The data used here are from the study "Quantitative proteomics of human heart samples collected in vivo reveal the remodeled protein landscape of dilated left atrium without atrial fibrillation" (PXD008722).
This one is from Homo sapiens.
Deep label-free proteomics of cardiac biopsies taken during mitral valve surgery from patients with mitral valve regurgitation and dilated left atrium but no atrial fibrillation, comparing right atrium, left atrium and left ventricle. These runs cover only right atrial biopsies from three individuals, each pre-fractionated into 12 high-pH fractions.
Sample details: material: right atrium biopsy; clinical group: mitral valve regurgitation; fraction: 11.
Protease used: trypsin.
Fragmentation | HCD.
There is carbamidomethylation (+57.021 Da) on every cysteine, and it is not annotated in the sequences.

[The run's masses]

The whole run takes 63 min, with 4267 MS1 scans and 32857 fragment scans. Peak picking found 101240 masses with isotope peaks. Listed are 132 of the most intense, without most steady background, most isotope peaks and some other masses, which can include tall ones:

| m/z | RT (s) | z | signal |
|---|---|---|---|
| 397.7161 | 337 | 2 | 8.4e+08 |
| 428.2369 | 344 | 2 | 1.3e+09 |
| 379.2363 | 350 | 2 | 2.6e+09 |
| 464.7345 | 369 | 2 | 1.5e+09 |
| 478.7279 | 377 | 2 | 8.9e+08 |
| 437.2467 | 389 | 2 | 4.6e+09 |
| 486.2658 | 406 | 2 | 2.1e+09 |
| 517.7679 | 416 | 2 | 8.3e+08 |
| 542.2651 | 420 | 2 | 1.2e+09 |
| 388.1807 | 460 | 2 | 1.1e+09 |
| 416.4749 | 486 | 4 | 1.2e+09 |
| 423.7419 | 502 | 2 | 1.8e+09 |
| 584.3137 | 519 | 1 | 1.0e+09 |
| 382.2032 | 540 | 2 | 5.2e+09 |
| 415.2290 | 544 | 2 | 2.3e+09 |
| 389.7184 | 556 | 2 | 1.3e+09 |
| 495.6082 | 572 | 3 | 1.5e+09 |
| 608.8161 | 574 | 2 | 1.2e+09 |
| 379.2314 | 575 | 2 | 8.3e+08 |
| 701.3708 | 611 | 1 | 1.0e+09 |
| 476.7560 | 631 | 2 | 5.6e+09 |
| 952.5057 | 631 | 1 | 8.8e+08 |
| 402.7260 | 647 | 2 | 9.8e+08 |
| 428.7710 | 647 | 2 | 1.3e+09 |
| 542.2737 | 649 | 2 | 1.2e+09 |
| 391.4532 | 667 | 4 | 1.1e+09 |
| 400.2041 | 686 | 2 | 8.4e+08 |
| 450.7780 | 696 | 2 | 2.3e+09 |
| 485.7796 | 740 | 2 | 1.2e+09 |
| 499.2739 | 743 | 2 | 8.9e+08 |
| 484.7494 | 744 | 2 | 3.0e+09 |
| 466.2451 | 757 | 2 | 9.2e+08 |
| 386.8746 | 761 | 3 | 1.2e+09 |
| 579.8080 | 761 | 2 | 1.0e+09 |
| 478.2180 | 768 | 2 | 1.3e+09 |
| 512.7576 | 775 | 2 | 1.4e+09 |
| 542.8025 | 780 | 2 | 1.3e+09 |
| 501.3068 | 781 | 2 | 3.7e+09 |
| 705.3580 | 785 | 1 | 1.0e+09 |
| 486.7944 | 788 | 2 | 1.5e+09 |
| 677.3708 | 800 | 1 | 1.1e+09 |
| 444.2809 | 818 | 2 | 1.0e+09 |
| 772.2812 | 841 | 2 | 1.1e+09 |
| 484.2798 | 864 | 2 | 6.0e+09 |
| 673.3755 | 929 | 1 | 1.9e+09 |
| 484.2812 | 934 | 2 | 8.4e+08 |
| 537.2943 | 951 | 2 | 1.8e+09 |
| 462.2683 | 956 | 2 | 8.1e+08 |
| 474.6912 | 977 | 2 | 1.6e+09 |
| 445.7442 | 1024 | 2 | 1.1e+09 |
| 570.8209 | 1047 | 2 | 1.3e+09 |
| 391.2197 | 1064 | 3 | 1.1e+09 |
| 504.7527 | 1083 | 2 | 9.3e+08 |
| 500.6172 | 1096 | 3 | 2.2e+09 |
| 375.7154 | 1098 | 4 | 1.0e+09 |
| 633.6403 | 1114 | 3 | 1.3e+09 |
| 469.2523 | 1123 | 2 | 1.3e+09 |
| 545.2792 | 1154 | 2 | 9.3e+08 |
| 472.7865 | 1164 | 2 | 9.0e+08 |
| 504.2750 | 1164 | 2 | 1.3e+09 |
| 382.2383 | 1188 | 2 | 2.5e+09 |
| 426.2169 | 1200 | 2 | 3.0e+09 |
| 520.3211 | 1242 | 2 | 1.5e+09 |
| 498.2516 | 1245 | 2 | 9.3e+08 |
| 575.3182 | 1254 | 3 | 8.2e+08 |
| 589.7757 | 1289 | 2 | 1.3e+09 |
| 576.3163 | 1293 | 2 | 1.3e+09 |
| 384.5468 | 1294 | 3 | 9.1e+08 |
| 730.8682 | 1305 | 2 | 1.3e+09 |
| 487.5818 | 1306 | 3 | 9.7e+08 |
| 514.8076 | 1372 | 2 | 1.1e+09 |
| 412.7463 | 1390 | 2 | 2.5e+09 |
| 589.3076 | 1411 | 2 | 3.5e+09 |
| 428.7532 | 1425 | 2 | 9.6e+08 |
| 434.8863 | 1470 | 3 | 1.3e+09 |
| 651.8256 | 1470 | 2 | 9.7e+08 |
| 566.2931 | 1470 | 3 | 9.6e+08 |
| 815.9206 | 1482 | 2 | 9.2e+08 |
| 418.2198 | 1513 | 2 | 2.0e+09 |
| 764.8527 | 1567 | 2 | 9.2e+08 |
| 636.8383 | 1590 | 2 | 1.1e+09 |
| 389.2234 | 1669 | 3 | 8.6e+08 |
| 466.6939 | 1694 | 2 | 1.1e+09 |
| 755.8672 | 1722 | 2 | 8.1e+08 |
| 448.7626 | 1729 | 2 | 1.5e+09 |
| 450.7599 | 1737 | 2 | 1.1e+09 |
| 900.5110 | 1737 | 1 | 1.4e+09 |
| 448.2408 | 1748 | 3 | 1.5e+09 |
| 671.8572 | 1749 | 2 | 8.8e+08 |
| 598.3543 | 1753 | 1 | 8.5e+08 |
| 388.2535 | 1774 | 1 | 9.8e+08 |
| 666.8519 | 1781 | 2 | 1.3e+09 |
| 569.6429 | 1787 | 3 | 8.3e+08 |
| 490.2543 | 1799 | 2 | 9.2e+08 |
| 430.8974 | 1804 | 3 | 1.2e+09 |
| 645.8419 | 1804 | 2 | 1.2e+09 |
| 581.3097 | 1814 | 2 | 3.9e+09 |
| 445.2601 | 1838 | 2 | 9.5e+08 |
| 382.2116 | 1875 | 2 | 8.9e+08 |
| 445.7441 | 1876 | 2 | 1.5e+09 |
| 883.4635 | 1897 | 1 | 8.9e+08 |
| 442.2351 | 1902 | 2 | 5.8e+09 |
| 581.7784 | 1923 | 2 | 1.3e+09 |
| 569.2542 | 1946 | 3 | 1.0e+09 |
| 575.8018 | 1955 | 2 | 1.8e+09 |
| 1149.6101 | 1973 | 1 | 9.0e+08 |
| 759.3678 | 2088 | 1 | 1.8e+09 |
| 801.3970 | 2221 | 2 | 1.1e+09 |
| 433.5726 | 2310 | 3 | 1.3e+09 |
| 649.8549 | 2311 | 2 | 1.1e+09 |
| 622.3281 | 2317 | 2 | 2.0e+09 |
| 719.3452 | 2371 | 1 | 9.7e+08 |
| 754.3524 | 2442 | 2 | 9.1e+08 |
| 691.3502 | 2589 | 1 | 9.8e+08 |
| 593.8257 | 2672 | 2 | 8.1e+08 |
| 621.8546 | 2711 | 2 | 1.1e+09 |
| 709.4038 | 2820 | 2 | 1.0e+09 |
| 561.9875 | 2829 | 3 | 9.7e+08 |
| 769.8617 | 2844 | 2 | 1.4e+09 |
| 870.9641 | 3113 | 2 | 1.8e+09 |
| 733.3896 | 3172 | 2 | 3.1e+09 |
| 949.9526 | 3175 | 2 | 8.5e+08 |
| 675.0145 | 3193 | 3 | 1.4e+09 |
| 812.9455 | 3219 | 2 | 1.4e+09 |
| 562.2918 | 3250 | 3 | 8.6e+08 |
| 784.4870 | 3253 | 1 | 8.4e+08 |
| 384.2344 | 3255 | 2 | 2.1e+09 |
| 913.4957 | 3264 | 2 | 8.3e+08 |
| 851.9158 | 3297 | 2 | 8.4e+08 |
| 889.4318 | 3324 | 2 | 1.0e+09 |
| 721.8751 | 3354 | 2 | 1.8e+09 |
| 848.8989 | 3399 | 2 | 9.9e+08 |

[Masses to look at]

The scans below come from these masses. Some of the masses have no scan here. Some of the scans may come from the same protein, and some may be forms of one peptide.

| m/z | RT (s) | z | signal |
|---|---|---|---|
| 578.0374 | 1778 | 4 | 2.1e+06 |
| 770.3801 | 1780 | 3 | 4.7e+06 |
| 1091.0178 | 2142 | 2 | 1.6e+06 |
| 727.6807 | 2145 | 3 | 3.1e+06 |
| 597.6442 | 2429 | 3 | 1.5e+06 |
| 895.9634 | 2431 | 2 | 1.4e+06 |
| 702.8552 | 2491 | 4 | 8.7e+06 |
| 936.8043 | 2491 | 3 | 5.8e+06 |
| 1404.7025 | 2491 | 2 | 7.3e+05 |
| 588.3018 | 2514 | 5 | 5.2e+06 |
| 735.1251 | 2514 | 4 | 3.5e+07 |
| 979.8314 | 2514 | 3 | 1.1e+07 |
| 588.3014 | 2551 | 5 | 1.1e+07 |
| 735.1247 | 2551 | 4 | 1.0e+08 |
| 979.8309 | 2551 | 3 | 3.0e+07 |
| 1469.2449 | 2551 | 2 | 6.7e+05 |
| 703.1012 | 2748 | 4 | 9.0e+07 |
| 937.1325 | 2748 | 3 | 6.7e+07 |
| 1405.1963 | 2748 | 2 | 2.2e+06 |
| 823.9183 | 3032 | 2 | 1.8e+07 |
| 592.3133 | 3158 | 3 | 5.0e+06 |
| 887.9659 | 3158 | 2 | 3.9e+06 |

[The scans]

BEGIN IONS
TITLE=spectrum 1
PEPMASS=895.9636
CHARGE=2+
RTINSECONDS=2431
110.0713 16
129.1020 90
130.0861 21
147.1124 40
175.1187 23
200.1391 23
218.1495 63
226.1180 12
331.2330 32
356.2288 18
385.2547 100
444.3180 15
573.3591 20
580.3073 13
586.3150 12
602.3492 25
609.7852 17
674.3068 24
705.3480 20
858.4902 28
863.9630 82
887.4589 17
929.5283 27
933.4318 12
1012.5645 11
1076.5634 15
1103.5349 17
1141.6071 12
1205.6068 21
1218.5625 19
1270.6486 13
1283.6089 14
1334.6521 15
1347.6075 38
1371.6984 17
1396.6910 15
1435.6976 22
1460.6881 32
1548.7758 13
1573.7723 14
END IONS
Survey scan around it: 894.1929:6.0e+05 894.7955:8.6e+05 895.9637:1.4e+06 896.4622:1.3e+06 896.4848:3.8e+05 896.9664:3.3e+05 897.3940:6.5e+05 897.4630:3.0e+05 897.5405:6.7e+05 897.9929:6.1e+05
Sequence: KNLTEEM[Oxidation]AGLDEIIAK, probability 99%
From: Myosin-6 (MYH6, P13533) (or a close relative)
Labelled peaks:
m/z 147.1124: y1 +K
m/z 218.1495: y2 +A
m/z 331.2330: y3 +I
m/z 444.3180: y4 +I
m/z 573.3591: y5 +E
m/z 858.4902: y8 +GLD
m/z 929.5283: y9 +A
m/z 1076.5634: y10 +M[Oxidation]
m/z 1205.6068: y11 +E
m/z 1334.6521: y12 +E
m/z 1435.6976: y13 +T
m/z 1548.7758: y14 +L
m/z 356.2288: b3 +KNL
m/z 586.3150: b5 +TE
m/z 933.4318: b8 +EM[Oxidation]A
m/z 1103.5349: b10 +GL
m/z 1218.5625: b11 +D
m/z 609.7852: b11^2+
m/z 1347.6075: b12 +E
m/z 674.3068: b12^2+
m/z 1460.6881: b13 +I
m/z 1573.7723: b14 +I
m/z 129.1020: y1-H2O
m/z 130.0861: y1-NH3
m/z 200.1391: y2-H2O
m/z 1012.5645: y10-CH4SO
m/z 1141.6071: y11-CH4SO
m/z 1270.6486: y12-CH4SO
m/z 1371.6984: y13-CH4SO
m/z 226.1180: b2-NH3
m/z 1283.6089: b12-CH4SO
m/z 1396.6910: b13-CH4SO
m/z 863.9630: prec-CH4SO^2+

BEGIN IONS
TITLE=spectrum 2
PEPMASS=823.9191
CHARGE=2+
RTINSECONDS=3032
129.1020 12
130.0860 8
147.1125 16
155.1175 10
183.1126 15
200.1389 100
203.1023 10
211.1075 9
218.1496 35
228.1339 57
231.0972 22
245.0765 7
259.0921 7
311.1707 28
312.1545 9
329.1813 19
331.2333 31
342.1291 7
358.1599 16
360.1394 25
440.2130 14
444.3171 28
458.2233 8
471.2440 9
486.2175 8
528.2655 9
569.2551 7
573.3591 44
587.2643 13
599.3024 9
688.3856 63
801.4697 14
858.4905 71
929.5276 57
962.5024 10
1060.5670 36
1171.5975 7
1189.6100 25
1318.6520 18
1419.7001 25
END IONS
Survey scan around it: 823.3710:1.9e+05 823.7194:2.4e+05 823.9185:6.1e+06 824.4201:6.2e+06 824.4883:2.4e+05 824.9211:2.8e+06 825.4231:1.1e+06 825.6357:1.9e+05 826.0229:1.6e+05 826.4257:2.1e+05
Relative to scan 1, the neutral mass is about 144.09 Da lighter. Recurring here: that scan's y1, y2, y3, y4, y5, y8 and y9.
Sequence: NLTEEMAGLDEIIAK, probability 99%
From: Myosin-6 (MYH6, P13533) (or a close relative)
Labelled peaks:
m/z 147.1125: y1 +K
m/z 218.1496: y2 +A
m/z 331.2333: y3 +I
m/z 444.3171: y4 +I
m/z 573.3591: y5 +E
m/z 688.3856: y6 +D
m/z 801.4697: y7 +L
m/z 858.4905: y8 +G
m/z 929.5276: y9 +A
m/z 1060.5670: y10 +M
m/z 1189.6100: y11 +E
m/z 1318.6520: y12 +E
m/z 1419.7001: y13 +T
m/z 228.1339: b2 +NL
m/z 329.1813: b3 +T
m/z 458.2233: b4 +E
m/z 587.2643: b5 +E
m/z 129.1020: y1-H2O
m/z 130.0860: y1-NH3
m/z 1171.5975: y11-H2O
m/z 211.1075: b2-NH3
m/z 311.1707: b3-H2O
m/z 312.1545: b3-NH3
m/z 440.2130: b4-H2O
m/z 569.2551: b5-H2O
m/z 200.1389: a2
m/z 203.1023: int(TE-CO)
m/z 231.0972: int(TE)
m/z 245.0765: int(DE)
m/z 259.0921: int(EE)
m/z 342.1291: int(TEE-H2O)
m/z 358.1599: int(LDE)
m/z 360.1394: int(TEE)
m/z 471.2440: int(LDEI)

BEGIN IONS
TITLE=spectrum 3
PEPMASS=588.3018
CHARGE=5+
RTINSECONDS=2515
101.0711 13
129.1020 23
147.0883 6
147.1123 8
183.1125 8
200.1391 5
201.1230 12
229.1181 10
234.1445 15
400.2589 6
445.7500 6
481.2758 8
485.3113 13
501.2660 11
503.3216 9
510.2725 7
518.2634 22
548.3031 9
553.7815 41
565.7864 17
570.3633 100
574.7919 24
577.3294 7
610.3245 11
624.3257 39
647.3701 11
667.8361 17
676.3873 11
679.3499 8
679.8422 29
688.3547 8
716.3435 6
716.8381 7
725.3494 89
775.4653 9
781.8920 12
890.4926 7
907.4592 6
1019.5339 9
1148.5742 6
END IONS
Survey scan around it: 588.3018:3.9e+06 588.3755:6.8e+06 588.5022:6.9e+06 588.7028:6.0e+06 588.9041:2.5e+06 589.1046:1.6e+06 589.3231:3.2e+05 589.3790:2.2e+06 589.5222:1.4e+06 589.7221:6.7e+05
Sequence: KALQ[Deamidated]EAHQQALDDLQVEEDKVNSLSK, probability 50%; KALQEAHQ[Deamidated]QALDDLQVEEDKVNSLSK, probability 40%; KALQEAHQQ[Deamidated]ALDDLQVEEDKVNSLSK, probability 5%
Same sequence; the site is what is uncertain.
From: Myosin-6 (MYH6, P13533)
Labelled peaks, taking the likeliest candidate:
m/z 147.1123: y1 +K
m/z 234.1445: y2 +S
m/z 548.3031: y5 +NSL
m/z 647.3701: y6 +V
m/z 775.4653: y7 +K
m/z 890.4926: y8 +D
m/z 445.7500: y8^2+
m/z 1019.5339: y9 +E
m/z 510.2725: y9^2+
m/z 1148.5742: y10 +E
m/z 574.7919: y10^2+
m/z 624.3257: y11^2+ +V
m/z 688.3547: y12^2+ +Q
m/z 200.1391: b2 +KA
m/z 907.4592: b8
m/z 518.2634: b9^2+ +Q
m/z 553.7815: b10^2+ +A
m/z 610.3245: b11^2+ +L
m/z 667.8361: b12^2+ +D
m/z 725.3494: b13^2+ +D
m/z 781.8920: b14^2+ +L
m/z 129.1020: y1-H2O
m/z 501.2660: y9-H2O^2+
m/z 565.7864: y10-H2O^2+
m/z 679.3499: y12-H2O^2+
m/z 679.8422: y12-NH3^2+
m/z 183.1125: b2-NH3
m/z 716.3435: b13-H2O^2+
m/z 716.8381: b13-NH3^2+
m/z 201.1230: int(SL)
m/z 229.1181: int(LD)
m/z 101.0711: Q immonium

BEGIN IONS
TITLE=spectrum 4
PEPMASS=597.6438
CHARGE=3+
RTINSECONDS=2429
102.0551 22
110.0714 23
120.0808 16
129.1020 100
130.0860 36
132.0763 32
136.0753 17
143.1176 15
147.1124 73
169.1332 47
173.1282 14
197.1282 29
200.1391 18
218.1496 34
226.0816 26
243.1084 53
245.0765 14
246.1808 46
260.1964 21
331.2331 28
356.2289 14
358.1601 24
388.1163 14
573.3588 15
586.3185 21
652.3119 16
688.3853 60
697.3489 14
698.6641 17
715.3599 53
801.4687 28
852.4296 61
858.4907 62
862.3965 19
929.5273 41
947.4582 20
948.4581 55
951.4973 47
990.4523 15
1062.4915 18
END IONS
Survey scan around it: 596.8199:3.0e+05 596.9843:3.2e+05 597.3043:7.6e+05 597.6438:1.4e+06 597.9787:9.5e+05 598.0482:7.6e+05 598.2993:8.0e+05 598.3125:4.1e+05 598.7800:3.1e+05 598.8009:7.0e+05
Same neutral mass as scan 1, at another charge and at about the same time. The peaks in common include that scan's b3, b5, y1, y2, y3, y5, y8 and y9.
Sequence: KNLTEEM[Oxidation]AGLDEIIAK, probability 99%
From: Myosin-6 (MYH6, P13533) (or a close relative)
Labelled peaks:
m/z 147.1124: y1 +K
m/z 218.1496: y2 +A
m/z 331.2331: y3 +I
m/z 573.3588: y5 +EI
m/z 688.3853: y6 +D
m/z 801.4687: y7 +L
m/z 858.4907: y8 +G
m/z 929.5273: y9 +A
m/z 356.2289: b3 +KNL
m/z 586.3185: b5 +TE
m/z 715.3599: b6 +E
m/z 862.3965: b7 +M[Oxidation]
m/z 990.4523: b9 +AG
m/z 129.1020: y1-H2O
m/z 130.0860: y1-NH3
m/z 200.1391: y2-H2O
m/z 697.3489: b6-H2O
m/z 245.0765: int(DE)
m/z 358.1601: int(LDE)
m/z 102.0551: E immonium

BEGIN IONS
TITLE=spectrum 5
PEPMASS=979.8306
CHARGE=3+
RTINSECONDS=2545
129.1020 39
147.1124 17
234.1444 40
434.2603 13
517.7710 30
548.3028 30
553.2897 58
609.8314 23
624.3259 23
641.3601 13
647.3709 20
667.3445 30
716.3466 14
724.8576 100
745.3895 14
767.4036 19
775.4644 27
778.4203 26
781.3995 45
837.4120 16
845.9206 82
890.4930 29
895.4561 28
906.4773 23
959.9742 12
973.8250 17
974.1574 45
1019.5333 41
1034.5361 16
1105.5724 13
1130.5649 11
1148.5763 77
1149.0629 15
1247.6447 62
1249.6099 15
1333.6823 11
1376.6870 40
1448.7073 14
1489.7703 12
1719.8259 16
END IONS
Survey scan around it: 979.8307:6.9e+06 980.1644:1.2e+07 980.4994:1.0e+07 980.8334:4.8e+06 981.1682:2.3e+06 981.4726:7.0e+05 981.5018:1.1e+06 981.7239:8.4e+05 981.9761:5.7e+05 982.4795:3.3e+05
Sequence: KALQEAHQQALDDLQ[Deamidated]VEEDKVNSLSK, probability 99%
From: Myosin-6 (MYH6, P13533)
Labelled peaks:
m/z 147.1124: y1 +K
m/z 234.1444: y2 +S
m/z 434.2603: y4 +SL
m/z 548.3028: y5 +N
m/z 647.3709: y6 +V
m/z 775.4644: y7 +K
m/z 890.4930: y8 +D
m/z 1019.5333: y9 +E
m/z 1148.5763: y10 +E
m/z 1247.6447: y11 +V
m/z 624.3259: y11^2+
m/z 1376.6870: y12 +Q[Deamidated]
m/z 1489.7703: y13 +L
m/z 745.3895: y13^2+
m/z 1719.8259: y15 +DD
m/z 1149.0629: y20^2+
m/z 641.3601: b6
m/z 778.4203: b7 +H
m/z 906.4773: b8 +Q
m/z 1034.5361: b9 +Q
m/z 517.7710: b9^2+
m/z 1105.5724: b10 +A
m/z 553.2897: b10^2+
m/z 609.8314: b11^2+ +L
m/z 1333.6823: b12 +D
m/z 667.3445: b12^2+
m/z 1448.7073: b13 +D
m/z 724.8576: b13^2+
m/z 781.3995: b14^2+ +L
m/z 845.9206: b15^2+ +Q[Deamidated]
m/z 895.4561: b16^2+ +V
m/z 959.9742: b17^2+ +E
m/z 129.1020: y1-H2O
m/z 1130.5649: y10-H2O
m/z 716.3466: b13-NH3^2+
m/z 837.4120: b15-NH3^2+
m/z 973.8250: prec-H2O^3+
m/z 974.1574: prec-NH3^3+

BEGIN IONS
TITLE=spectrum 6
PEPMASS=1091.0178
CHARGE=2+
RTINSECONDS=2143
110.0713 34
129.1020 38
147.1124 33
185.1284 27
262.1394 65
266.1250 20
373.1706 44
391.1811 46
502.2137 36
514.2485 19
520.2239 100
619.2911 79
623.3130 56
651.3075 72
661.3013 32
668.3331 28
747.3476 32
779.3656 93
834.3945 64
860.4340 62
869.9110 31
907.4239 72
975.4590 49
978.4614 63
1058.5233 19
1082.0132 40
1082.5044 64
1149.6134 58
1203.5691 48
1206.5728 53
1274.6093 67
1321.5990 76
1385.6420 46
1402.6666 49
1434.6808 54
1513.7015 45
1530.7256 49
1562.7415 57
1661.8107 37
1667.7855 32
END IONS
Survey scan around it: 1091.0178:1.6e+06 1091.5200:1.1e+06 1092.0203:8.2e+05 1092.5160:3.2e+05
Sequence: ALQ[Deamidated]EAHQQALDDLQVEEDK, probability 95%
From: Myosin-6 (MYH6, P13533)
Labelled peaks:
m/z 147.1124: y1 +K
m/z 262.1394: y2 +D
m/z 391.1811: y3 +E
m/z 520.2239: y4 +E
m/z 619.2911: y5 +V
m/z 747.3476: y6 +Q
m/z 860.4340: y7 +L
m/z 975.4590: y8 +D
m/z 1203.5691: y10 +LD
m/z 1274.6093: y11 +A
m/z 1402.6666: y12 +Q
m/z 1530.7256: y13 +Q
m/z 1667.7855: y14 +H
m/z 834.3945: y14^2+
m/z 869.9110: y15^2+ +A
m/z 185.1284: b2 +AL
m/z 514.2485: b5 +Q[Deamidated]EA
m/z 651.3075: b6 +H
m/z 779.3656: b7 +Q
m/z 907.4239: b8 +Q
m/z 978.4614: b9 +A
m/z 1206.5728: b11 +LD
m/z 1321.5990: b12 +D
m/z 661.3013: b12^2+
m/z 1434.6808: b13 +L
m/z 1562.7415: b14 +Q
m/z 1661.8107: b15 +V
m/z 129.1020: y1-H2O
m/z 373.1706: y3-H2O
m/z 502.2137: y4-H2O
m/z 1385.6420: y12-NH3
m/z 1513.7015: y13-NH3
m/z 623.3130: a6
m/z 1082.0132: prec-H2O^2+
m/z 1082.5044: prec-NH3^2+
m/z 266.1250: int(HQ)
m/z 110.0713: H immonium

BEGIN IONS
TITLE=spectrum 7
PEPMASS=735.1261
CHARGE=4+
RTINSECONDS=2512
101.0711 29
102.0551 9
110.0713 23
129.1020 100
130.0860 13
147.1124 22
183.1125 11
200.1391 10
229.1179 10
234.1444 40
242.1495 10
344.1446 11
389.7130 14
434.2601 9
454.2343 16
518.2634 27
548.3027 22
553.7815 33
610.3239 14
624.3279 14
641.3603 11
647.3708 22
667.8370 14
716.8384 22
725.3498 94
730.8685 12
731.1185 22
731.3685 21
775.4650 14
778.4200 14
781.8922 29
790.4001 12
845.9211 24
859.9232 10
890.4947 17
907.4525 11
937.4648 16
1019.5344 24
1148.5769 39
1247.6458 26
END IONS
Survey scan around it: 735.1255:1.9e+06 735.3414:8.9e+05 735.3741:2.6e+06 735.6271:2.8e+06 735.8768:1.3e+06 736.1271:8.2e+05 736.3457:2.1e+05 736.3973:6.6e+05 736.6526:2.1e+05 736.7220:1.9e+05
Same neutral mass as scan 5, in a different charge state. A modification may sit on another residue here, which would move the fragments between the two sites. Shared peaks include scan 5's y5, y6, y7, y8, y9, y10, y11 and y11^2+.
Sequence: KALQEAHQ[Deamidated]QALDDLQVEEDKVNSLSK, probability 90%; KALQEAHQQ[Deamidated]ALDDLQVEEDKVNSLSK, probability 5%
Same sequence; the site is what is uncertain.
From: Myosin-6 (MYH6, P13533)
Labelled peaks, taking the likeliest candidate:
m/z 147.1124: y1 +K
m/z 234.1444: y2 +S
m/z 434.2601: y4 +SL
m/z 548.3027: y5 +N
m/z 647.3708: y6 +V
m/z 775.4650: y7 +K
m/z 890.4947: y8 +D
m/z 1019.5344: y9 +E
m/z 1148.5769: y10 +E
m/z 1247.6458: y11 +V
m/z 624.3279: y11^2+
m/z 859.9232: y15^2+
m/z 200.1391: b2 +KA
m/z 641.3603: b6
m/z 778.4200: b7 +H
m/z 389.7130: b7^2+
m/z 907.4525: b8 +Q[Deamidated]
m/z 454.2343: b8^2+
m/z 518.2634: b9^2+ +Q
m/z 553.7815: b10^2+ +A
m/z 610.3239: b11^2+ +L
m/z 667.8370: b12^2+ +D
m/z 725.3498: b13^2+ +D
m/z 781.8922: b14^2+ +L
m/z 845.9211: b15^2+ +Q
m/z 129.1020: y1-H2O
m/z 130.0860: y1-NH3
m/z 183.1125: b2-NH3
m/z 716.8384: b13-NH3^2+
m/z 730.8685: prec-NH3^4+
m/z 229.1179: int(LD)
m/z 242.1495: int(LQ)
m/z 344.1446: int(LDD)
m/z 101.0711: Q immonium
m/z 102.0551: E immonium
m/z 110.0713: H immonium
m/z 731.1185: prec-NH3^4+ isotope
m/z 731.3685: prec-NH3^4+ 2nd isotope

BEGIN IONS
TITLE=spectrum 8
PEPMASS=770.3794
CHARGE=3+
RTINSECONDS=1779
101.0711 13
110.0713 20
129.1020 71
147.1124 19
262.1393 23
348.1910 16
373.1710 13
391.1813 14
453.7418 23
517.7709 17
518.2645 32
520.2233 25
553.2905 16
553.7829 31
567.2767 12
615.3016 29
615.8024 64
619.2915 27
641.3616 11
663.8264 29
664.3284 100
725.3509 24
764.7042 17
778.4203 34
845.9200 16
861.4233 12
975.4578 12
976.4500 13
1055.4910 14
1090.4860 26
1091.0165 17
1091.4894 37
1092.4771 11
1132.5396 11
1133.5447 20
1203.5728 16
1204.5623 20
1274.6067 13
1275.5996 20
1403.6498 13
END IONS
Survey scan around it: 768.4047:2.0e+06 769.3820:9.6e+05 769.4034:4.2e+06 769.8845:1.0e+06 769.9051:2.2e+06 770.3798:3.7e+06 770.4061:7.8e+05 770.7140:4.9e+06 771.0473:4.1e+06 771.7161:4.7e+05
Against scan 6, the neutral mass is about 128.10 Da heavier. The peaks in common include scan 6's y1, y2, y3, y4, y5, y8, y10 and y11. Moved by the same mass, divided by the ion's charge: that scan's b12^2+ to 725.3509 (b13^2+ here).
Sequence: KALQEAHQQ[Deamidated]ALDDLQVEEDK, probability 85%; KALQEAHQQALDDLQ[Deamidated]VEEDK, probability 5%
Same sequence; the site is what is uncertain.
From: Myosin-6 (MYH6, P13533)
Labelled peaks, taking the likeliest candidate:
m/z 147.1124: y1 +K
m/z 262.1393: y2 +D
m/z 391.1813: y3 +E
m/z 520.2233: y4 +E
m/z 619.2915: y5 +V
m/z 975.4578: y8 +DLQ
m/z 1090.4860: y9 +D
m/z 1203.5728: y10 +L
m/z 1274.6067: y11 +A
m/z 1403.6498: y12 +Q[Deamidated]
m/z 1055.4910: y18^2+
m/z 1091.0165: y19^2+ +A
m/z 641.3616: b6
m/z 778.4203: b7 +H
m/z 453.7418: b8^2+ +Q
m/z 518.2645: b9^2+ +Q[Deamidated]
m/z 553.7829: b10^2+ +A
m/z 725.3509: b13^2+ +LDD
m/z 845.9200: b15^2+ +LQ
m/z 129.1020: y1-H2O
m/z 373.1710: y3-H2O
m/z 764.7042: prec-NH3^3+
m/z 101.0711: Q immonium
m/z 110.0713: H immonium
m/z 1275.5996: y11 isotope

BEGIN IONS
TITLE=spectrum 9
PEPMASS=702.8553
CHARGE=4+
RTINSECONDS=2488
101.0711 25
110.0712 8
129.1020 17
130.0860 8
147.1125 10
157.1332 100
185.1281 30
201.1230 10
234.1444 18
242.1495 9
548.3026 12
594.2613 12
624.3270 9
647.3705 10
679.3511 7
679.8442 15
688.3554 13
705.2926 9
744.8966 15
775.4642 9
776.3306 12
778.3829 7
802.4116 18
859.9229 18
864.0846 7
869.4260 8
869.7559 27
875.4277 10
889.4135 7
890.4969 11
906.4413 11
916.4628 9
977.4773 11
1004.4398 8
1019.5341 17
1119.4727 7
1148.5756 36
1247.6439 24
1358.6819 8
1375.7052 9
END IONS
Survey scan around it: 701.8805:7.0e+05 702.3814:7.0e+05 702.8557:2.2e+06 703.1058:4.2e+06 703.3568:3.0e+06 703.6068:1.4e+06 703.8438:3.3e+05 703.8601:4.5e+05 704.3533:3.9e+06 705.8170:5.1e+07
Compared with scan 5, this peptide measures about 129.08 Da lighter. Recurring here: scan 5's y5, y6, y7, y8, y9, y10, y11 and y11^2+.
Sequence: ALQEAHQQALDDLQVEEDKVNSLSK, probability 99%
From: Myosin-6 (MYH6, P13533)
Labelled peaks:
m/z 147.1125: y1 +K
m/z 234.1444: y2 +S
m/z 548.3026: y5 +NSL
m/z 647.3705: y6 +V
m/z 775.4642: y7 +K
m/z 890.4969: y8 +D
m/z 1019.5341: y9 +E
m/z 1148.5756: y10 +E
m/z 1247.6439: y11 +V
m/z 624.3270: y11^2+
m/z 1375.7052: y12 +Q
m/z 688.3554: y12^2+
m/z 744.8966: y13^2+ +L
m/z 802.4116: y14^2+ +D
m/z 859.9229: y15^2+ +D
m/z 916.4628: y16^2+ +L
m/z 875.4277: y23^3+
m/z 185.1281: b2 +AL
m/z 778.3829: b7
m/z 906.4413: b8 +Q
m/z 977.4773: b9 +A
m/z 129.1020: y1-H2O
m/z 130.0860: y1-NH3
m/z 1358.6819: y12-NH3
m/z 679.3511: y12-H2O^2+
m/z 679.8442: y12-NH3^2+
m/z 889.4135: b8-NH3
m/z 157.1332: a2
m/z 201.1230: int(SL)
m/z 242.1495: int(LQ)
m/z 101.0711: Q immonium
m/z 110.0712: H immonium

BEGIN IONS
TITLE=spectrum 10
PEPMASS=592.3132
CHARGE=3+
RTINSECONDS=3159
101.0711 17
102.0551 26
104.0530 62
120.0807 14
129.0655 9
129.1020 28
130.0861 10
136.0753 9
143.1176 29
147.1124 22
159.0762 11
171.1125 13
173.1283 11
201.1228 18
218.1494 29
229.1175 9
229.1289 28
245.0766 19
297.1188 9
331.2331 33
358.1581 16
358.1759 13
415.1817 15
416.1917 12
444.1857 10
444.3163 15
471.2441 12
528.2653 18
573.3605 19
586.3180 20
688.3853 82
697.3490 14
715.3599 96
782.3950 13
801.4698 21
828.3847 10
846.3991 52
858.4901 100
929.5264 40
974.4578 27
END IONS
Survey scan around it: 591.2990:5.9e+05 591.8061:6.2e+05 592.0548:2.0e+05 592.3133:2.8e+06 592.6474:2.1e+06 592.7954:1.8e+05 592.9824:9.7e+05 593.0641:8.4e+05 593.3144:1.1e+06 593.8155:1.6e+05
Compared with scan 4, the neutral mass is about 15.99 Da lighter. Recurring here: scan 4's y1, y2, y3, y5, y6, y7, y8 and y9. Shifted by that mass: that scan's b7 to 846.3991, b9 to 974.4578.
Sequence: KNLTEEMAGLDEIIAK, probability 99%
From: Myosin-6 (MYH6, P13533) (or a close relative)
Labelled peaks:
m/z 147.1124: y1 +K
m/z 218.1494: y2 +A
m/z 331.2331: y3 +I
m/z 444.3163: y4 +I
m/z 573.3605: y5 +E
m/z 688.3853: y6 +D
m/z 801.4698: y7 +L
m/z 858.4901: y8 +G
m/z 929.5264: y9 +A
m/z 586.3180: b5
m/z 715.3599: b6 +E
m/z 846.3991: b7 +M
m/z 974.4578: b9 +AG
m/z 129.1020: y1-H2O
m/z 130.0861: y1-NH3
m/z 201.1228: y2-NH3
m/z 697.3490: b6-H2O
m/z 828.3847: b7-H2O
m/z 101.0711: int(AG-CO)
m/z 129.0655: int(AG)
m/z 143.1176: int(GL-CO)
m/z 171.1125: int(GL)
m/z 229.1175: int(LD)
m/z 245.0766: int(DE)
m/z 358.1581: int(LDE)
m/z 415.1817: int(GLDE)
m/z 471.2441: int(LDEI)
m/z 102.0551: E immonium
m/z 104.0530: M immonium

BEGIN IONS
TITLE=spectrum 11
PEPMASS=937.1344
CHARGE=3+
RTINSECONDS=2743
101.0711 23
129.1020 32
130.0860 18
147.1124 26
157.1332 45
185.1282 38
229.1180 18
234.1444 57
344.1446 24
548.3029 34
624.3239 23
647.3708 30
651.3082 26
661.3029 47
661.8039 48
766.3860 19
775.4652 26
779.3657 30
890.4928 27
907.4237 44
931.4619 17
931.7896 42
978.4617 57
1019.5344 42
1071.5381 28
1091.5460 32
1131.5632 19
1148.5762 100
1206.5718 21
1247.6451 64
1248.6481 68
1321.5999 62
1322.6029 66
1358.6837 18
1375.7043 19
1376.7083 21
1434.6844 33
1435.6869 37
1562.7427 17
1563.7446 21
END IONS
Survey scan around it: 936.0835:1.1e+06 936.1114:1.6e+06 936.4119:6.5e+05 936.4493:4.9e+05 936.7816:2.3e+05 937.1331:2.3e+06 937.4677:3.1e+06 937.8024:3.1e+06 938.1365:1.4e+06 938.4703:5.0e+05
Relative to scan 9, the neutral mass is about 0.99 Da heavier. Shared peaks include that scan's y6, y7, y8, y9, y10, y11, y11^2+ and y12. Moved by the same mass: that scan's b7 to 779.3657, b8 to 907.4237, b9 to 978.4617.
Sequence: ALQ[Deamidated]EAHQQALDDLQVEEDKVNSLSK, probability 90%
From: Myosin-6 (MYH6, P13533)
Labelled peaks:
m/z 147.1124: y1 +K
m/z 234.1444: y2 +S
m/z 548.3029: y5 +NSL
m/z 647.3708: y6 +V
m/z 775.4652: y7 +K
m/z 890.4928: y8 +D
m/z 1019.5344: y9 +E
m/z 1148.5762: y10 +E
m/z 1247.6451: y11 +V
m/z 624.3239: y11^2+
m/z 1375.7043: y12 +Q
m/z 185.1282: b2 +AL
m/z 651.3082: b6
m/z 779.3657: b7 +Q
m/z 907.4237: b8 +Q
m/z 978.4617: b9 +A
m/z 1091.5460: b10 +L
m/z 1206.5718: b11 +D
m/z 1321.5999: b12 +D
m/z 661.3029: b12^2+
m/z 1434.6844: b13 +L
m/z 1562.7427: b14 +Q
m/z 129.1020: y1-H2O
m/z 130.0860: y1-NH3
m/z 1358.6837: y12-NH3
m/z 1071.5381: y19-NH3^2+
m/z 157.1332: a2
m/z 931.4619: prec-NH3^3+
m/z 229.1180: int(LD)
m/z 344.1446: int(LDD)
m/z 101.0711: Q immonium
m/z 661.8039: b12^2+ isotope
m/z 931.7896: prec-NH3^3+ isotope
m/z 1248.6481: y11 isotope
m/z 1322.6029: b12 isotope
m/z 1376.7083: y12 isotope
m/z 1435.6869: b13 isotope
m/z 1563.7446: b14 isotope

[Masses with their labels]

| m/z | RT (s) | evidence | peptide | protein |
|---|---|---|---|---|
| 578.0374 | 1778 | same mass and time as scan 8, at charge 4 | KALQEAHQQ[Deamidated]ALDDLQVEEDK (site uncertain) | MYH6 |
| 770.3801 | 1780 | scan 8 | KALQEAHQQ[Deamidated]ALDDLQVEEDK (site uncertain) | MYH6 |
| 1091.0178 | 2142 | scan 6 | ALQ[Deamidated]EAHQQALDDLQVEEDK | MYH6 |
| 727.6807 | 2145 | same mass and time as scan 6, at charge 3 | ALQ[Deamidated]EAHQQALDDLQVEEDK | MYH6 |
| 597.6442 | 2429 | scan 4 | KNLTEEM[Oxidation]AGLDEIIAK | MYH6 (or a close relative) |
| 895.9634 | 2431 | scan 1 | KNLTEEM[Oxidation]AGLDEIIAK | MYH6 (or a close relative) |
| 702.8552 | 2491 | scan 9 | ALQEAHQQALDDLQVEEDKVNSLSK | MYH6 |
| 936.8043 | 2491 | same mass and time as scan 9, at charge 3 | ALQEAHQQALDDLQVEEDKVNSLSK | MYH6 |
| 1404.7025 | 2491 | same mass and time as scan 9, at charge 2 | ALQEAHQQALDDLQVEEDKVNSLSK | MYH6 |
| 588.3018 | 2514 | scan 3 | KALQ[Deamidated]EAHQQALDDLQVEEDKVNSLSK (site uncertain) | MYH6 |
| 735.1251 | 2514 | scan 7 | KALQEAHQ[Deamidated]QALDDLQVEEDKVNSLSK (site uncertain) | MYH6 |
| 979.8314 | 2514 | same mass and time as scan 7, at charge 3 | KALQEAHQ[Deamidated]QALDDLQVEEDKVNSLSK (site uncertain) | MYH6 |
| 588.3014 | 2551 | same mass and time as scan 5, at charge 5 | KALQEAHQQALDDLQ[Deamidated]VEEDKVNSLSK | MYH6 |
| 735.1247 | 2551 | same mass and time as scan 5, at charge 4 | KALQEAHQQALDDLQ[Deamidated]VEEDKVNSLSK | MYH6 |
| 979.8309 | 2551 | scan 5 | KALQEAHQQALDDLQ[Deamidated]VEEDKVNSLSK | MYH6 |
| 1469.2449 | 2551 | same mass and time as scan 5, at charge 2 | KALQEAHQQALDDLQ[Deamidated]VEEDKVNSLSK | MYH6 |
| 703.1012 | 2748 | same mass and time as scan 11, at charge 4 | ALQ[Deamidated]EAHQQALDDLQVEEDKVNSLSK | MYH6 |
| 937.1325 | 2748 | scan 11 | ALQ[Deamidated]EAHQQALDDLQVEEDKVNSLSK | MYH6 |
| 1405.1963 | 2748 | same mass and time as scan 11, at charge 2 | ALQ[Deamidated]EAHQQALDDLQVEEDKVNSLSK | MYH6 |
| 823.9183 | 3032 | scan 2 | NLTEEMAGLDEIIAK | MYH6 (or a close relative) |
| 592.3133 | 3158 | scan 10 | KNLTEEMAGLDEIIAK | MYH6 (or a close relative) |
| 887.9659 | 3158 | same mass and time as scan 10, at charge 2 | KNLTEEMAGLDEIIAK | MYH6 (or a close relative) |

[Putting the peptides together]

- Scans 1, 2, 3, 4, 5, 6, 7, 8, 9, 10 and 11: 6 peptides of Myosin-6 (MYH6, P13533). These scans cover residues 978-993 and 999-1024 of its 1939 residues. 2 of the peptides could also come from a close relative.